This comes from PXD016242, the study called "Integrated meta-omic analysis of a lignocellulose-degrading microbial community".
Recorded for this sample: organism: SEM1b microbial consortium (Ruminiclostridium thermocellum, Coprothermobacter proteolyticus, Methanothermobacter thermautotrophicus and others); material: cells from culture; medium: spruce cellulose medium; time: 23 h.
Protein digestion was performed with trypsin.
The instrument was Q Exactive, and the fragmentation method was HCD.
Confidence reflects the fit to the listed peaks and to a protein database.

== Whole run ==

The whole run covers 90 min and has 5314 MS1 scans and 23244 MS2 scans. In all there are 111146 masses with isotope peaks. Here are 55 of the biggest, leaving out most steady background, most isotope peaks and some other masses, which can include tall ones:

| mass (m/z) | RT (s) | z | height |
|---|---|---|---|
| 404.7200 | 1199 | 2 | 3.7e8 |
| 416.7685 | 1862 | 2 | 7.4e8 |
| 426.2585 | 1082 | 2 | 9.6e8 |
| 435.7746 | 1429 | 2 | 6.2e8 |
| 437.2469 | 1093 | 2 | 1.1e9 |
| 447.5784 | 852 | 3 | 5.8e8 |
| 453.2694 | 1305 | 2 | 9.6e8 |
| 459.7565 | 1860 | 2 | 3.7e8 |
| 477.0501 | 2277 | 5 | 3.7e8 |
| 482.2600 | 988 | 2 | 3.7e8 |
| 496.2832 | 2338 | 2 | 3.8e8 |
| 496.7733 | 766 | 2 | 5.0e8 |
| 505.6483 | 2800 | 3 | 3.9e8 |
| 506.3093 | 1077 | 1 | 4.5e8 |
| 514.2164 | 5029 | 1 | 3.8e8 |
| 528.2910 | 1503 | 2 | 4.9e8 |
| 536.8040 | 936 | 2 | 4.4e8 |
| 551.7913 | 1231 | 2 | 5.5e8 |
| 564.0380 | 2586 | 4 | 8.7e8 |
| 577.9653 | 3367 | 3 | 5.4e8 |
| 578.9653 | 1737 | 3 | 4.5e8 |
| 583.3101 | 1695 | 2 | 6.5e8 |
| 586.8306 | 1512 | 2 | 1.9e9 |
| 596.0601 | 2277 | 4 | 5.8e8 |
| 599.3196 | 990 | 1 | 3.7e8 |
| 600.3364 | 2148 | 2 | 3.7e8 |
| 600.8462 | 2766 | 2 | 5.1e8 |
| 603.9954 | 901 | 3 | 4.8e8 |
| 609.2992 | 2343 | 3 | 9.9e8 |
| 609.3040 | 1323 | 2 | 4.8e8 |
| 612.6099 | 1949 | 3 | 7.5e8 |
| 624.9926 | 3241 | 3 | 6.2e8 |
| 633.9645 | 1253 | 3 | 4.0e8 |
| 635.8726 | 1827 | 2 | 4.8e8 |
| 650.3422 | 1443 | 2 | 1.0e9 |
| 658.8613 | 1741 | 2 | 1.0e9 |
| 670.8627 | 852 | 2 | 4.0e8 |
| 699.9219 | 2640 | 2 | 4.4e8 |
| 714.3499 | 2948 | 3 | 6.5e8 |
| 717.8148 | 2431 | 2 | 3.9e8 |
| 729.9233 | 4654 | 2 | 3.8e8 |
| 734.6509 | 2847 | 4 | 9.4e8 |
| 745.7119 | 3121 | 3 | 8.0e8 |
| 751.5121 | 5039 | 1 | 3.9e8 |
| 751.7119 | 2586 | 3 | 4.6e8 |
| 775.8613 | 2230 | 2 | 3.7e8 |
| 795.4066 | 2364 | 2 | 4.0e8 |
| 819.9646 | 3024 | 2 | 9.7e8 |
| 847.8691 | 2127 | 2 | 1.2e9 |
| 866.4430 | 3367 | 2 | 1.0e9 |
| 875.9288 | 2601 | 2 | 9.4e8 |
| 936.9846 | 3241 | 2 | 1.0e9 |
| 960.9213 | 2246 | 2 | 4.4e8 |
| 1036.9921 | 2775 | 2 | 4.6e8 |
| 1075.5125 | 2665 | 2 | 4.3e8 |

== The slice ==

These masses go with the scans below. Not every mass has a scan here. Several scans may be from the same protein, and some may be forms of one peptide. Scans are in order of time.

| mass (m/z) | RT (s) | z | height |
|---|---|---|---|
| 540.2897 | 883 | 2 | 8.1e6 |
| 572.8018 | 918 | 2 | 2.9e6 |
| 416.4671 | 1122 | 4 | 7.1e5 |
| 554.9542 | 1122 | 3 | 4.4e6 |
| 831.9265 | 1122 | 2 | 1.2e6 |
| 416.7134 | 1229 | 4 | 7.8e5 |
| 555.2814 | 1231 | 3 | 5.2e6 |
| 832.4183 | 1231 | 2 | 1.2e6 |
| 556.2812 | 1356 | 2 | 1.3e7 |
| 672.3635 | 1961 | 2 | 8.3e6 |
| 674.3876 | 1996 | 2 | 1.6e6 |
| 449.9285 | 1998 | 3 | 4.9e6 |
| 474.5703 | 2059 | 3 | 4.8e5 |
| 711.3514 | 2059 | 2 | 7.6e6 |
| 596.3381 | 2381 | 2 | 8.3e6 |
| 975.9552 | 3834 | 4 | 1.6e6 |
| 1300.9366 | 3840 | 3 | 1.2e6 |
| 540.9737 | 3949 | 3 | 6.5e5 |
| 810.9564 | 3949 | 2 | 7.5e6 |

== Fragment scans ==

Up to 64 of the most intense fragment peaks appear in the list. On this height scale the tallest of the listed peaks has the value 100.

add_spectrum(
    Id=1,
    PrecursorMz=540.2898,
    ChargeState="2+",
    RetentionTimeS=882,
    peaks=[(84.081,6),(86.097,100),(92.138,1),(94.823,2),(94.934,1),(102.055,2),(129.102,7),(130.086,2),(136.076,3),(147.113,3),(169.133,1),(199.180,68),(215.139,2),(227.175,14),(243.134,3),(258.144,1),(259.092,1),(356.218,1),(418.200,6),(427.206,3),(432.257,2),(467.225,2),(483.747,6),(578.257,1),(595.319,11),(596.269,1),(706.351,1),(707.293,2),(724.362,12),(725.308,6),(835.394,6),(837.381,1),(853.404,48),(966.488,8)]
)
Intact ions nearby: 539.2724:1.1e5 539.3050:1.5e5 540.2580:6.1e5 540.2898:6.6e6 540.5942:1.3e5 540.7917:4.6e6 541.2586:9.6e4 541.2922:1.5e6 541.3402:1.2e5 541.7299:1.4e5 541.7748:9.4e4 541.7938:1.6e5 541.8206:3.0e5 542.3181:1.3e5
ID: LIEEYREK [99%]
Protein: Carboxyl transferase (Cthe_0699, A3DDA5, Acetivibrio thermocellus)
Annotation: imm K-17 84.081 | imm L/I 86.097 | imm E 102.055 | y1-18 129.102 | y1-17 130.086 | imm Y 136.076 | y1 147.113 | a2 199.180 | internal IE-28 215.139 | b2 227.175 | internal IE 243.134 | y2-18 258.144 | internal EE 259.092 | b3 356.218 | y6-18^2 418.200 | y6^2 427.206 | y3 432.257 | y7^2 483.747 | internal EEYR 578.257 | y4 595.319 | y5-18 706.351 | y5 724.362 | y6-18 835.394 | y6 853.404 | y7 966.488

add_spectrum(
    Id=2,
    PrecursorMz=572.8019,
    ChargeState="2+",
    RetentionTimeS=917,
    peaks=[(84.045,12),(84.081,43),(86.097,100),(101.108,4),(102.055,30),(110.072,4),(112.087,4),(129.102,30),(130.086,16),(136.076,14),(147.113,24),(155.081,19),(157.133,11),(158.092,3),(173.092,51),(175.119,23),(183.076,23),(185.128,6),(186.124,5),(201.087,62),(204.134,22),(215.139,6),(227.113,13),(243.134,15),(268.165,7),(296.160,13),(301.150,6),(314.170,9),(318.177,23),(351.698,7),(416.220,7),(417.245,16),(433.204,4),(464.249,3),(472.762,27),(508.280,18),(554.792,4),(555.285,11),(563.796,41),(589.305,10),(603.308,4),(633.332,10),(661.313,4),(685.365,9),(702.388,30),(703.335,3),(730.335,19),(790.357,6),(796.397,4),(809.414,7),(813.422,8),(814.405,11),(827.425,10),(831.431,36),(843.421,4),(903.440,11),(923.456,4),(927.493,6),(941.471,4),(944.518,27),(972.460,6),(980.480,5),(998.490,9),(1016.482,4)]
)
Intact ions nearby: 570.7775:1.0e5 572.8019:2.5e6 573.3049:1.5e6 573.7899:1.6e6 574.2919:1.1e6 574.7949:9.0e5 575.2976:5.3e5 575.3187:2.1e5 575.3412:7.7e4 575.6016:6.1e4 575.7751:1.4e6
ID: EALELRDNGK [99%]
Protein: Enolase (eno, B5Y9E0, Coprothermobacter proteolyticus)
Annotation: imm E-18 84.045 | imm K-17 84.081 | imm L/I 86.097 | imm K 101.108 | a1 102.055 | imm R-17 112.087 | y1-18 129.102 | y1-17 130.086 | y1 147.113 | internal AL-28 157.133 | a2 173.092 | b2-18 183.076 | internal AL 185.128 | y2-18 186.124 | b2 201.087 | y2 204.134 | internal LE-28 215.139 | internal LE 243.134 | b3-18 296.160 | y3-17 301.150 | b3 314.170 | y3 318.177 | y6^2 351.698 | y7^2 416.220 | y4 433.204 | y8-17^2 464.249 | y8^2 472.762 | y9^2 508.280 | prec-18^2 563.796 | y5 589.305 | y6-17 685.365 | y6 702.388 | b7-18 809.414 | y7-18 813.422 | y7-17 814.405 | b7 827.425 | y7 831.431 | b8-18 923.456 | y8-17 927.493 | b8 941.471 | y8 944.518 | b9-18 980.480 | b9 998.490

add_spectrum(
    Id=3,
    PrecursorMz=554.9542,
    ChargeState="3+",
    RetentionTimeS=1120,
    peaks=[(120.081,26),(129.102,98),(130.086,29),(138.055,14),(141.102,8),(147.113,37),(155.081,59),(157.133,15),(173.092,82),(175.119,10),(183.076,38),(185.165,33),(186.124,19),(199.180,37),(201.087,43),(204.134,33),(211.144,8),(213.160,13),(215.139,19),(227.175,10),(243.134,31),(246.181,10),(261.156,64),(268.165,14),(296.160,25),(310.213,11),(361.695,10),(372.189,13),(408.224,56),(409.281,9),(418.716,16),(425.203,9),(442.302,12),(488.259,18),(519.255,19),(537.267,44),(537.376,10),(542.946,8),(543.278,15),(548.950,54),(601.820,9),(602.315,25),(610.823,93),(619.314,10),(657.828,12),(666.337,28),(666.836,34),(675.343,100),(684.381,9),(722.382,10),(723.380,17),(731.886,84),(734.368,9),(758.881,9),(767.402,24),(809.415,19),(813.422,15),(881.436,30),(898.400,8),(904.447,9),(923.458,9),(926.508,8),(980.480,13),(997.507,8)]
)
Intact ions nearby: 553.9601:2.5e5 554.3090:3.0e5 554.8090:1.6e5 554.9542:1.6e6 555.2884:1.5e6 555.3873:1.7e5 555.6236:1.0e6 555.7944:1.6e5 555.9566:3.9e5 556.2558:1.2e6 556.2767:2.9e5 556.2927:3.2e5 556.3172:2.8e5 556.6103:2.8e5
Relative to scan 2, this peptide measures about 518.25 Da heavier. Recurring here: that scan's b2, y1 and y2. Shifted by that mass, divided by the ion's charge: that scan's y6^2 to 610.823 (y11^2 here), y7^2 to 675.343 (y12^2 here), y8^2 to 731.886 (y13^2 here), y9^2 to 767.402 (y14^2 here).
ID: EALELRDNGKEFGGK [99%]
Protein: Enolase (eno, B5Y9E0, Coprothermobacter proteolyticus)
Annotation: imm F 120.081 | y1-18 129.102 | y1-17 130.086 | y1 147.113 | a2 173.092 | b2-18 183.076 | y2-18 186.124 | b2 201.087 | y2 204.134 | internal LE-28 215.139 | internal LE 243.134 | y3 261.156 | b3-18 296.160 | y7^2 361.695 | y4 408.224 | y8^2 418.716 | b4-18 425.203 | y13^3 488.259 | y5-18 519.255 | y5 537.267 | prec-18^3 548.950 | y11-18^2 601.820 | y11-17^2 602.315 | y11^2 610.823 | b11-18^2 619.314 | y12-18^2 666.337 | y12-17^2 666.836 | y12^2 675.343 | y7 722.382 | y13^2 731.886 | y14^2 767.402 | b7-18 809.415 | b8-18 923.458 | b9-18 980.480

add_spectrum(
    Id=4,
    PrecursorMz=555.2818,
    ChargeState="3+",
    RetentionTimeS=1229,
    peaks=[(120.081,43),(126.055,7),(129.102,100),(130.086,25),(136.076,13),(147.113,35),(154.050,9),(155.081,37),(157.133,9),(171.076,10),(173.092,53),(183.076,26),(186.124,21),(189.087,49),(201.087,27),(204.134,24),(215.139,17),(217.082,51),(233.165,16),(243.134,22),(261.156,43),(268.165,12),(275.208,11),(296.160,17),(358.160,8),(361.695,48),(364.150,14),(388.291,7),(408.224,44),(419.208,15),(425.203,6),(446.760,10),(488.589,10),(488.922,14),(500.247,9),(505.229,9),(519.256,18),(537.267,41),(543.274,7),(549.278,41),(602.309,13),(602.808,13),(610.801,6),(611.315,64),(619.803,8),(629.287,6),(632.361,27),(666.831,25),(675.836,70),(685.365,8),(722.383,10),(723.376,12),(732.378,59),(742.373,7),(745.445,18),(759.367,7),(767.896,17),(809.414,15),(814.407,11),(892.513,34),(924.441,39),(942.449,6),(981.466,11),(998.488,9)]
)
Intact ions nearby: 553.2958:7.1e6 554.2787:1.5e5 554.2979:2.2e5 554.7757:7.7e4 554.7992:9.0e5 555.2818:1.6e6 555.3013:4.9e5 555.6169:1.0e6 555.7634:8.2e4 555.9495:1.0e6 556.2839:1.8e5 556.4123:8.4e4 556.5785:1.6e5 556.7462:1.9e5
Relative to scan 3, the neutral mass is about 0.98 Da heavier. Shared peaks include scan 3's b2, y1, y2, y3, y4, y5, y7 and y7^2. Moved by the same mass, divided by the ion's charge: scan 3's y8^2 to 419.208, y11^2 to 611.315, y12^2 to 675.836, y13^2 to 732.378, y13^3 to 488.589.
ID: EALELRDN(+0.98)GKEFGGK [99%]
Protein: Enolase (eno, B5Y9E0, Coprothermobacter proteolyticus)
Annotation: imm F 120.081 | y1-18 129.102 | y1-17 130.086 | y1 147.113 | a2 173.092 | b2-18 183.076 | y2-18 186.124 | b2 201.087 | y2 204.134 | internal LE-28 215.139 | internal LE 243.134 | y3 261.156 | b3-18 296.160 | y7^2 361.695 | y4 408.224 | y8^2 419.208 | b4-18 425.203 | y13^3 488.589 | y13^3+i 488.922 | internal LRDN(+0.98) 500.247 | y5-18 519.256 | y5 537.267 | prec-18^3 549.278 | y11-18^2 602.309 | y11-18^2+i 602.808 | y11^2 611.315 | b11-18^2 619.803 | y12-18^2 666.831 | y12^2 675.836 | y7 722.383 | y13-18^2 723.376 | y13^2 732.378 | b14^2 759.367 | y14^2 767.896 | b7-18 809.414 | b8-18 924.441 | b8 942.449 | b9-18 981.466

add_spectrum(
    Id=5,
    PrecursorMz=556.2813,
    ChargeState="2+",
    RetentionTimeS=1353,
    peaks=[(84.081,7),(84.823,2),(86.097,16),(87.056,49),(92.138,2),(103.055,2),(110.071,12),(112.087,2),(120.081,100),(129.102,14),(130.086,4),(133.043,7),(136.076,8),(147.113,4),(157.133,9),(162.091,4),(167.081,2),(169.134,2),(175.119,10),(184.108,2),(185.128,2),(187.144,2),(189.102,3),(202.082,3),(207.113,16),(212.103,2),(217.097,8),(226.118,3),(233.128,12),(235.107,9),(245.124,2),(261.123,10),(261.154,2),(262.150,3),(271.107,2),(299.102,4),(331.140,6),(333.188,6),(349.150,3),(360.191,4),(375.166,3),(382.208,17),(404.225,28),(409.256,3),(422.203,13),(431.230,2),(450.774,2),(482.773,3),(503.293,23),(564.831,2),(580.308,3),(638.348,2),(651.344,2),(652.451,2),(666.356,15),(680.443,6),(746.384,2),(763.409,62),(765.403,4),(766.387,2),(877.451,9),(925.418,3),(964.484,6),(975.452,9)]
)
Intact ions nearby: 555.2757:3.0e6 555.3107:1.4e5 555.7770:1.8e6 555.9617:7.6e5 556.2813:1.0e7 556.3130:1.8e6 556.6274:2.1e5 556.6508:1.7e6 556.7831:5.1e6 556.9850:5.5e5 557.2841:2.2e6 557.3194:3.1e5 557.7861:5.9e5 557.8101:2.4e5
ID: FSNPYVAASR [99%]
Protein: Carboxyl transferase (Cthe_0699, A3DDA5, Acetivibrio thermocellus)
Annotation: imm N 87.056 | imm R-17 112.087 | imm F 120.081 | imm Y 136.076 | y1 175.119 | internal NP-28 184.108 | internal SN 202.082 | a2 207.113 | internal NP 212.103 | b2-18 217.097 | internal PY-28 233.128 | b2 235.107 | y2-17 245.124 | internal PY 261.123 | y2 262.150 | b3-18 331.140 | y3 333.188 | b3 349.150 | internal PYV 360.191 | internal NPY 375.166 | y7^2 382.208 | y4 404.225 | internal PYVA 431.230 | y5 503.293 | y6 666.356 | y7-17 746.384 | y7 763.409 | y8 877.451 | y9 964.484

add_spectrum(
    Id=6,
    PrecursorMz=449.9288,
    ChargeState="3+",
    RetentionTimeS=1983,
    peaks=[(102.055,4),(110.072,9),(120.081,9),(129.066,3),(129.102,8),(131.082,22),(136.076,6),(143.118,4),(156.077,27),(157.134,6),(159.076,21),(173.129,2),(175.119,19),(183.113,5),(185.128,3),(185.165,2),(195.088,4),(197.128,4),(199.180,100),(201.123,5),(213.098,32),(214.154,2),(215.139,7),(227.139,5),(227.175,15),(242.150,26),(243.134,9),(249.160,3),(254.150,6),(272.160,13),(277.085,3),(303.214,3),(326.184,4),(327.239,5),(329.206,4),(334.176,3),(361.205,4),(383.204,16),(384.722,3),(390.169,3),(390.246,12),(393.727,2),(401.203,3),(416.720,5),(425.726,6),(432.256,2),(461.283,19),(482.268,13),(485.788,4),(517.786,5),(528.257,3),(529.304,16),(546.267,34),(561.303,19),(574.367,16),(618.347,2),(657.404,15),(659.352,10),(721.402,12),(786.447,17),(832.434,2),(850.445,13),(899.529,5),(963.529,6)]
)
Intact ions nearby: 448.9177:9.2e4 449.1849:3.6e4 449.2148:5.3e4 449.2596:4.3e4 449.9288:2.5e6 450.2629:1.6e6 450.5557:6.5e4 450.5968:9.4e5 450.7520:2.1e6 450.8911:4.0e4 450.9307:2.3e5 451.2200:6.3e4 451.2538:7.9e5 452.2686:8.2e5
ID: LISALEM(+15.99)LASKR [99%]
Protein: Carboxyl transferase (Cthe_0699, A3DDA5, Acetivibrio thermocellus)
Annotation: imm E 102.055 | internal SA-28 131.082 | internal AL-28 157.134 | internal SA 159.076 | internal IS-28 173.129 | y1 175.119 | internal IS-18 183.113 | internal AL 185.128 | a2 199.180 | internal IS 201.123 | internal LE-28 215.139 | b2 227.175 | internal LE 243.134 | internal ISA-18 254.150 | internal ISA 272.160 | internal EM(+15.99) 277.085 | y2 303.214 | y6-64^2 329.206 | y6^2 361.205 | internal LEM(+15.99) 390.169 | y3 390.246 | y7-64^2 393.727 | internal SALE 401.203 | y7-18^2 416.720 | y7^2 425.726 | y4 461.283 | y8^2 482.268 | y9-64^2 485.788 | y9^2 517.786 | y10-64^2 529.304 | y10^2 561.303 | y5 574.367 | y6-64 657.404 | y6 721.402 | y7-64 786.447 | y7-18 832.434 | y7 850.445 | y8-64 899.529 | y8 963.529

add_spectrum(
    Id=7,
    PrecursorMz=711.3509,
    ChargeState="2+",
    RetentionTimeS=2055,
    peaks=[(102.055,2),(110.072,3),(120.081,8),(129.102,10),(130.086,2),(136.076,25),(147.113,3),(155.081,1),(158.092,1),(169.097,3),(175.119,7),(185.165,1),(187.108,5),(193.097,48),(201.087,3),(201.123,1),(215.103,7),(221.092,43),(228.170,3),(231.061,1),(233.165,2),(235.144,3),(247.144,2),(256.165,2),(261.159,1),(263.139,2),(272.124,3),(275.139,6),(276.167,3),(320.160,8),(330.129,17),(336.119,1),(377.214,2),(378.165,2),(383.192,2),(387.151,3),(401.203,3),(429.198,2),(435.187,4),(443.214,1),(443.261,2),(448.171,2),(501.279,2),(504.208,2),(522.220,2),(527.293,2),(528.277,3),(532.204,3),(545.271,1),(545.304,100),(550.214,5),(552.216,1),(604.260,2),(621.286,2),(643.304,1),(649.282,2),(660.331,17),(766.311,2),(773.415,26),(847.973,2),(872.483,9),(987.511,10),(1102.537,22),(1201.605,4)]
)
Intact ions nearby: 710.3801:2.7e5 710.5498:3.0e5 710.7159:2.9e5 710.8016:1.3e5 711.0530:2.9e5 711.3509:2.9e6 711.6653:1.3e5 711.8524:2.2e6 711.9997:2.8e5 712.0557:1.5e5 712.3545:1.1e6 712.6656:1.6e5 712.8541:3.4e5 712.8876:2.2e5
ID: GYVDDVIDPATTR [99%]
Protein: Carboxyl transferase (Cthe_0699, A3DDA5, Acetivibrio thermocellus)
Annotation: imm Y 136.076 | y1-17 158.092 | internal PA 169.097 | y1 175.119 | internal VD-28 187.108 | a2 193.097 | internal VD 215.103 | b2 221.092 | internal DD 231.061 | internal YV-28 235.144 | internal YV 263.139 | y2 276.167 | b3 320.160 | internal VDD 330.129 | y3 377.214 | internal YVD 378.165 | internal VDDV 429.198 | b4 435.187 | internal DDVI 443.214 | a5 522.220 | y5-18 527.293 | y5-17 528.277 | b5-18 532.204 | y5 545.304 | b5 550.214 | a6 621.286 | y6-17 643.304 | b6 649.282 | y6 660.331 | y7 773.415 | y8 872.483 | y9 987.511 | y10 1102.537 | y11 1201.605

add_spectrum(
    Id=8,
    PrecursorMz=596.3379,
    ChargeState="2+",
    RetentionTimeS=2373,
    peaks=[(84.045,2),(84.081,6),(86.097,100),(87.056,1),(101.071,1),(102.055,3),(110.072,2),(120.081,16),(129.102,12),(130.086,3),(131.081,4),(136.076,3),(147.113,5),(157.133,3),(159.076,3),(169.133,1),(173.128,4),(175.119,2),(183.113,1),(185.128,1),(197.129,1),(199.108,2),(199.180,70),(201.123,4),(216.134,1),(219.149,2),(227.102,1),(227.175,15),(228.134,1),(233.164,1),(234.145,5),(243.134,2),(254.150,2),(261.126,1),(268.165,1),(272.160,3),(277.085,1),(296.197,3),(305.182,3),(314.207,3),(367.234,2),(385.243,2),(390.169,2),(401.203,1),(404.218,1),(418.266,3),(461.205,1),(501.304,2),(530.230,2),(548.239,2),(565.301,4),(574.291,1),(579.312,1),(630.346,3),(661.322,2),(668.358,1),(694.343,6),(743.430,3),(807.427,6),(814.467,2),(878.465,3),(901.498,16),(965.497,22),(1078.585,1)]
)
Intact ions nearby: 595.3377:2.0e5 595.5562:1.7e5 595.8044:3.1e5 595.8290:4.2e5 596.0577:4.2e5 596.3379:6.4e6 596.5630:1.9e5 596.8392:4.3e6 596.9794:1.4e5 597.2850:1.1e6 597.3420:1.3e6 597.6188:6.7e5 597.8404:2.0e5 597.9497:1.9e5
Compared with scan 6, the neutral mass is about 156.10 Da lighter. The peaks in common include scan 6's b2. Shifted by that mass: scan 6's y2 to 147.113 (y1 here), y3 to 234.145 (y2 here), y4 to 305.182 (y3 here), y5 to 418.266 (y4 here), y6 to 565.301 (y5 here).
ID: LISALEM(+15.99)LASK [99%]
Protein: Carboxyl transferase (Cthe_0699, A3DDA5, Acetivibrio thermocellus)
Annotation: imm E-18 84.045 | imm K-17 84.081 | imm L/I 86.097 | imm E 102.055 | y1-18 129.102 | y1-17 130.086 | internal SA-28 131.081 | y1 147.113 | internal AL-28 157.133 | internal SA 159.076 | internal IS-28 173.128 | internal IS-18 183.113 | internal AL 185.128 | a2 199.180 | internal IS 201.123 | y2-18 216.134 | b2 227.175 | y2 234.145 | internal LE 243.134 | internal ISA-18 254.150 | internal M(+15.99)L 261.126 | internal ISA 272.160 | internal EM(+15.99) 277.085 | b3-18 296.197 | y3 305.182 | b3 314.207 | b4-18 367.234 | b4 385.243 | internal LEM(+15.99) 390.169 | internal SALE 401.203 | y7^2 404.218 | y4 418.266 | internal ALEM(+15.99) 461.205 | y5-64 501.304 | y5 565.301 | y6-64 630.346 | y6 694.343 | y7-64 743.430 | y7 807.427 | y8-64 814.467 | y8 878.465 | y9-64 901.498 | y9 965.497 | y10 1078.585

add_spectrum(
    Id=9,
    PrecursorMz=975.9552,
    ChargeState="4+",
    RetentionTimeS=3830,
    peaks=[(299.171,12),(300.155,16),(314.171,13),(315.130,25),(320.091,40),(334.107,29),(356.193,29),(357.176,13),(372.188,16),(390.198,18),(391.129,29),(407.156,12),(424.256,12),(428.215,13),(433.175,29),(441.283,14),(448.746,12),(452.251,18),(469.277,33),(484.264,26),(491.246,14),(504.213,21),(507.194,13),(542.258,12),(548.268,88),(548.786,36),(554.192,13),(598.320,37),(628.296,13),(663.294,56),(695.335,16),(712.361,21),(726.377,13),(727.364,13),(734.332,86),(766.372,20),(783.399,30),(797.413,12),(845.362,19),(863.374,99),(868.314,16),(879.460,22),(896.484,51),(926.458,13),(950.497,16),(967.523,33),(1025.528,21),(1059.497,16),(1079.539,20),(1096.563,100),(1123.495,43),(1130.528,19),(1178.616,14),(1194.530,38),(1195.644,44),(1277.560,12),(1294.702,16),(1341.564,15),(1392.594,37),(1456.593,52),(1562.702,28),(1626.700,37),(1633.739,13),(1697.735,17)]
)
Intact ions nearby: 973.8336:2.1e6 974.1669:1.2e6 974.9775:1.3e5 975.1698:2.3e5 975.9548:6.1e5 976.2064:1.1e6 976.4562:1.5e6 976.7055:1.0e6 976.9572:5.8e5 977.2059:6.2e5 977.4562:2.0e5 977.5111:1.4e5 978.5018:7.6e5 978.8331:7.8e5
ID: AVANINEALAEVVIGM(+15.99)DAYDQAGIDMAM(+31.99)IEADGTENK [50%]; or AVANINEALAEVVIGM(+15.99)DAYDQAGIDM(+31.99)AMIEADGTENK [30%]; or AVANINEALAEVVIGMDAYDQAGIDM(+31.99)AM(+15.99)IEADGTENK [5%]
The site of the modification is ambiguous.
Protein: Enolase (eno, B5Y9E0, Coprothermobacter proteolyticus)
Annotation (first sequence): internal ANI 299.171 | internal AEV 300.155 | internal EAL 314.171 | internal NEA 315.130 | internal GM(+15.99)D 320.091 | internal M(+15.99)DA 334.107 | b4 356.193 | internal INE 357.176 | y3-18 372.188 | y3 390.198 | internal GM(+15.99)DA 391.129 | internal YDQ 407.156 | internal INEA 428.215 | internal IGM(+15.99)D 433.175 | a5 441.283 | b5-17 452.251 | b5 469.277 | y4 491.246 | y5 548.268 | y6 663.294 | b7-17 695.335 | b7 712.361 | y7 734.332 | b8-17 766.372 | b8 783.399 | y8-18 845.362 | y8 863.374 | b9-17 879.460 | b9 896.484 | b10-17 950.497 | b10 967.523 | b11-17 1079.539 | b11 1096.563 | b12-17 1178.616 | b13 1294.702 | y12 1341.564 | y13 1456.593 | y15 1626.700 | y16 1697.735

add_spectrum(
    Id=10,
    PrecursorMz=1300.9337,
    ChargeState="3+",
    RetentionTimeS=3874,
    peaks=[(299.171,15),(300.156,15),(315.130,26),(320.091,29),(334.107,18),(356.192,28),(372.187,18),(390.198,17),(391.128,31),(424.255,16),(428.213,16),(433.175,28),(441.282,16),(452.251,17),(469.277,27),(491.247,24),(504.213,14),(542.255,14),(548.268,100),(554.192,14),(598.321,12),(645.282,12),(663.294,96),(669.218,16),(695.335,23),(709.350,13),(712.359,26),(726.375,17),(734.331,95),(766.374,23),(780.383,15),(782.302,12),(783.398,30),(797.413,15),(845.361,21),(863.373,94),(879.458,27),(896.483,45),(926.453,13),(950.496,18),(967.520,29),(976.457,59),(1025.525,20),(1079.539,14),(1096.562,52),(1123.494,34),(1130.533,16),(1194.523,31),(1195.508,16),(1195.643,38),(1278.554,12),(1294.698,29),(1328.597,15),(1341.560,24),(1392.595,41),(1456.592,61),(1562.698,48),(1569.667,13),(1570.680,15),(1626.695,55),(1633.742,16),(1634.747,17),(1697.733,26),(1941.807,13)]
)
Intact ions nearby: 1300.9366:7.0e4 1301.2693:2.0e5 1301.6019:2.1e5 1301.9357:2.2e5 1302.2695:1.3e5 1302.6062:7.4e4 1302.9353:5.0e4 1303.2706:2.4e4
ID: AVANINEALAEVVIGM(+15.99)DAYDQAGIDM(+31.99)AMIEADGTENK [50%]; or AVANINEALAEVVIGM(+15.99)DAYDQAGIDMAM(+31.99)IEADGTENK [40%]
The site of the modification is ambiguous.
Protein: Enolase (eno, B5Y9E0, Coprothermobacter proteolyticus)
Annotation (first sequence): internal ANI 299.171 | internal AEV 300.156 | internal NEA 315.130 | internal GM(+15.99)D 320.091 | internal M(+15.99)DA 334.107 | b4 356.192 | y3-18 372.187 | y3 390.198 | internal GM(+15.99)DA 391.128 | internal INEA 428.213 | internal IGM(+15.99)D 433.175 | a5 441.282 | b5-17 452.251 | b5 469.277 | y4 491.247 | y5 548.268 | y6-18 645.282 | y6 663.294 | b7-17 695.335 | b7 712.359 | y7 734.331 | b8-17 766.374 | b8 783.398 | y8-18 845.361 | y8 863.373 | b9-17 879.458 | b9 896.483 | b10-17 950.496 | b10 967.520 | y9 976.457 | b11-17 1079.539 | b11 1096.562 | b13 1294.698 | y12 1341.560 | y13 1456.592 | y14 1569.667 | y14+i 1570.680 | y15 1626.695 | y16 1697.733

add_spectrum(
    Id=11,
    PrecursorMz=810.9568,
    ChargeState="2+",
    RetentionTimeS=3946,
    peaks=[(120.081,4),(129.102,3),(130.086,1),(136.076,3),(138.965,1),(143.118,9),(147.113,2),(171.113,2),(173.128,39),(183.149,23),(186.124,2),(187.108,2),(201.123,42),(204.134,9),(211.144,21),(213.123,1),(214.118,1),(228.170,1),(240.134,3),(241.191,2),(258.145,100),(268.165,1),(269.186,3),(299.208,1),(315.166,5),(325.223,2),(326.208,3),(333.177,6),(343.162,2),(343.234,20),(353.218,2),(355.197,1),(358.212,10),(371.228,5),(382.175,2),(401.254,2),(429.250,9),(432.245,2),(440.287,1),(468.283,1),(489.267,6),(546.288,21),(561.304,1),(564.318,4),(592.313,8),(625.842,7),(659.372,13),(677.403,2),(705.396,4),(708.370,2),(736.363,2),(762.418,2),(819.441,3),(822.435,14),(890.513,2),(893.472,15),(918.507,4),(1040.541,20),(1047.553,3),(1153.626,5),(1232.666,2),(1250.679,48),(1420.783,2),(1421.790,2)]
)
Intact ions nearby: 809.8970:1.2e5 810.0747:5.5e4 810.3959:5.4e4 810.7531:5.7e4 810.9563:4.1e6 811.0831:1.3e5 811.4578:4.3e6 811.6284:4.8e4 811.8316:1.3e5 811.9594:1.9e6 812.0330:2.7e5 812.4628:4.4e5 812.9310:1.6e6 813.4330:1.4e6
ID: SLGLPLFAYLGGVQ(+0.98)GK [99%]
Protein: Enolase (eno, B5Y9E0, Coprothermobacter proteolyticus)
Annotation: imm F 120.081 | y1-18 129.102 | y1-17 130.086 | imm Y 136.076 | internal LG-28 143.118 | y1 147.113 | internal LG 171.113 | a2 173.128 | internal LP-28 183.149 | y2-18 186.124 | y2-17 187.108 | b2 201.123 | y2 204.134 | internal LP 211.144 | internal GGV 214.118 | b3-18 240.134 | b3 258.145 | internal GLP 268.165 | y3-18 315.166 | y3 333.177 | internal GGVQ(+0.98) 343.162 | a4 343.234 | b4-18 353.218 | internal PLF 358.212 | b4 371.228 | internal FAY 382.175 | internal PLFA 429.250 | y4 432.245 | a5 440.287 | b5 468.283 | y5 489.267 | y6 546.288 | internal PLFAY 592.313 | y12^2 625.842 | y7 659.372 | internal PLFAYL 705.396 | y8 822.435 | y9 893.472 | y10 1040.541 | y11 1153.626 | y12 1250.679 | y14 1420.783 | y14+i 1421.790

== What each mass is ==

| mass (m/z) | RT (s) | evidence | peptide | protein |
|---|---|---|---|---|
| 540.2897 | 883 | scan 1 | LIEEYREK | Carboxyl transferase (A3DDA5) |
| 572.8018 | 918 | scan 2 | EALELRDNGK | eno |
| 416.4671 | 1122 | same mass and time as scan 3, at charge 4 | EALELRDNGKEFGGK | eno |
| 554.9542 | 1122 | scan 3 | EALELRDNGKEFGGK | eno |
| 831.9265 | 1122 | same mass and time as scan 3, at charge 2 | EALELRDNGKEFGGK | eno |
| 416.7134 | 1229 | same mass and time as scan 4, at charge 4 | EALELRDN(+0.98)GKEFGGK | eno |
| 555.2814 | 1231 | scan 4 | EALELRDN(+0.98)GKEFGGK | eno |
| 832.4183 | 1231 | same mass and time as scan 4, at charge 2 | EALELRDN(+0.98)GKEFGGK | eno |
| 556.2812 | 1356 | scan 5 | FSNPYVAASR | Carboxyl transferase (A3DDA5) |
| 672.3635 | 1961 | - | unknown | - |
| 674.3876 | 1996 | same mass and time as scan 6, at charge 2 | LISALEM(+15.99)LASKR | Carboxyl transferase (A3DDA5) |
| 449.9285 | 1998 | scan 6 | LISALEM(+15.99)LASKR | Carboxyl transferase (A3DDA5) |
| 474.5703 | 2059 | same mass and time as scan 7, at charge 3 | GYVDDVIDPATTR | Carboxyl transferase (A3DDA5) |
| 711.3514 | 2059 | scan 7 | GYVDDVIDPATTR | Carboxyl transferase (A3DDA5) |
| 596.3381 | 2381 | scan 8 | LISALEM(+15.99)LASK | Carboxyl transferase (A3DDA5) |
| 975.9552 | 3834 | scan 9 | AVANINEALAEVVIGM(+15.99)DAYDQAGIDMAM(+31.99)IEADGTENK (site uncertain) | eno |
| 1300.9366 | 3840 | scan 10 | AVANINEALAEVVIGM(+15.99)DAYDQAGIDM(+31.99)AMIEADGTENK (site uncertain) | eno |
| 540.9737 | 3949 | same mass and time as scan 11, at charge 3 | SLGLPLFAYLGGVQ(+0.98)GK | eno |
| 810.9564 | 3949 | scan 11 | SLGLPLFAYLGGVQ(+0.98)GK | eno |

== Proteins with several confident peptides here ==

- Scans 1, 5, 6, 7 and 8: 5 peptides of Carboxyl transferase (Cthe_0699, A3DDA5, Acetivibrio thermocellus). These scans cover residues 459-489 and 492-503 of its 516 residues.
- Scans 2, 3, 4, 9, 10 and 11: 4 peptides of Enolase (eno, B5Y9E0, Coprothermobacter proteolyticus). These scans cover residues 52-66, 71-107 and 129-144 of its 432 residues.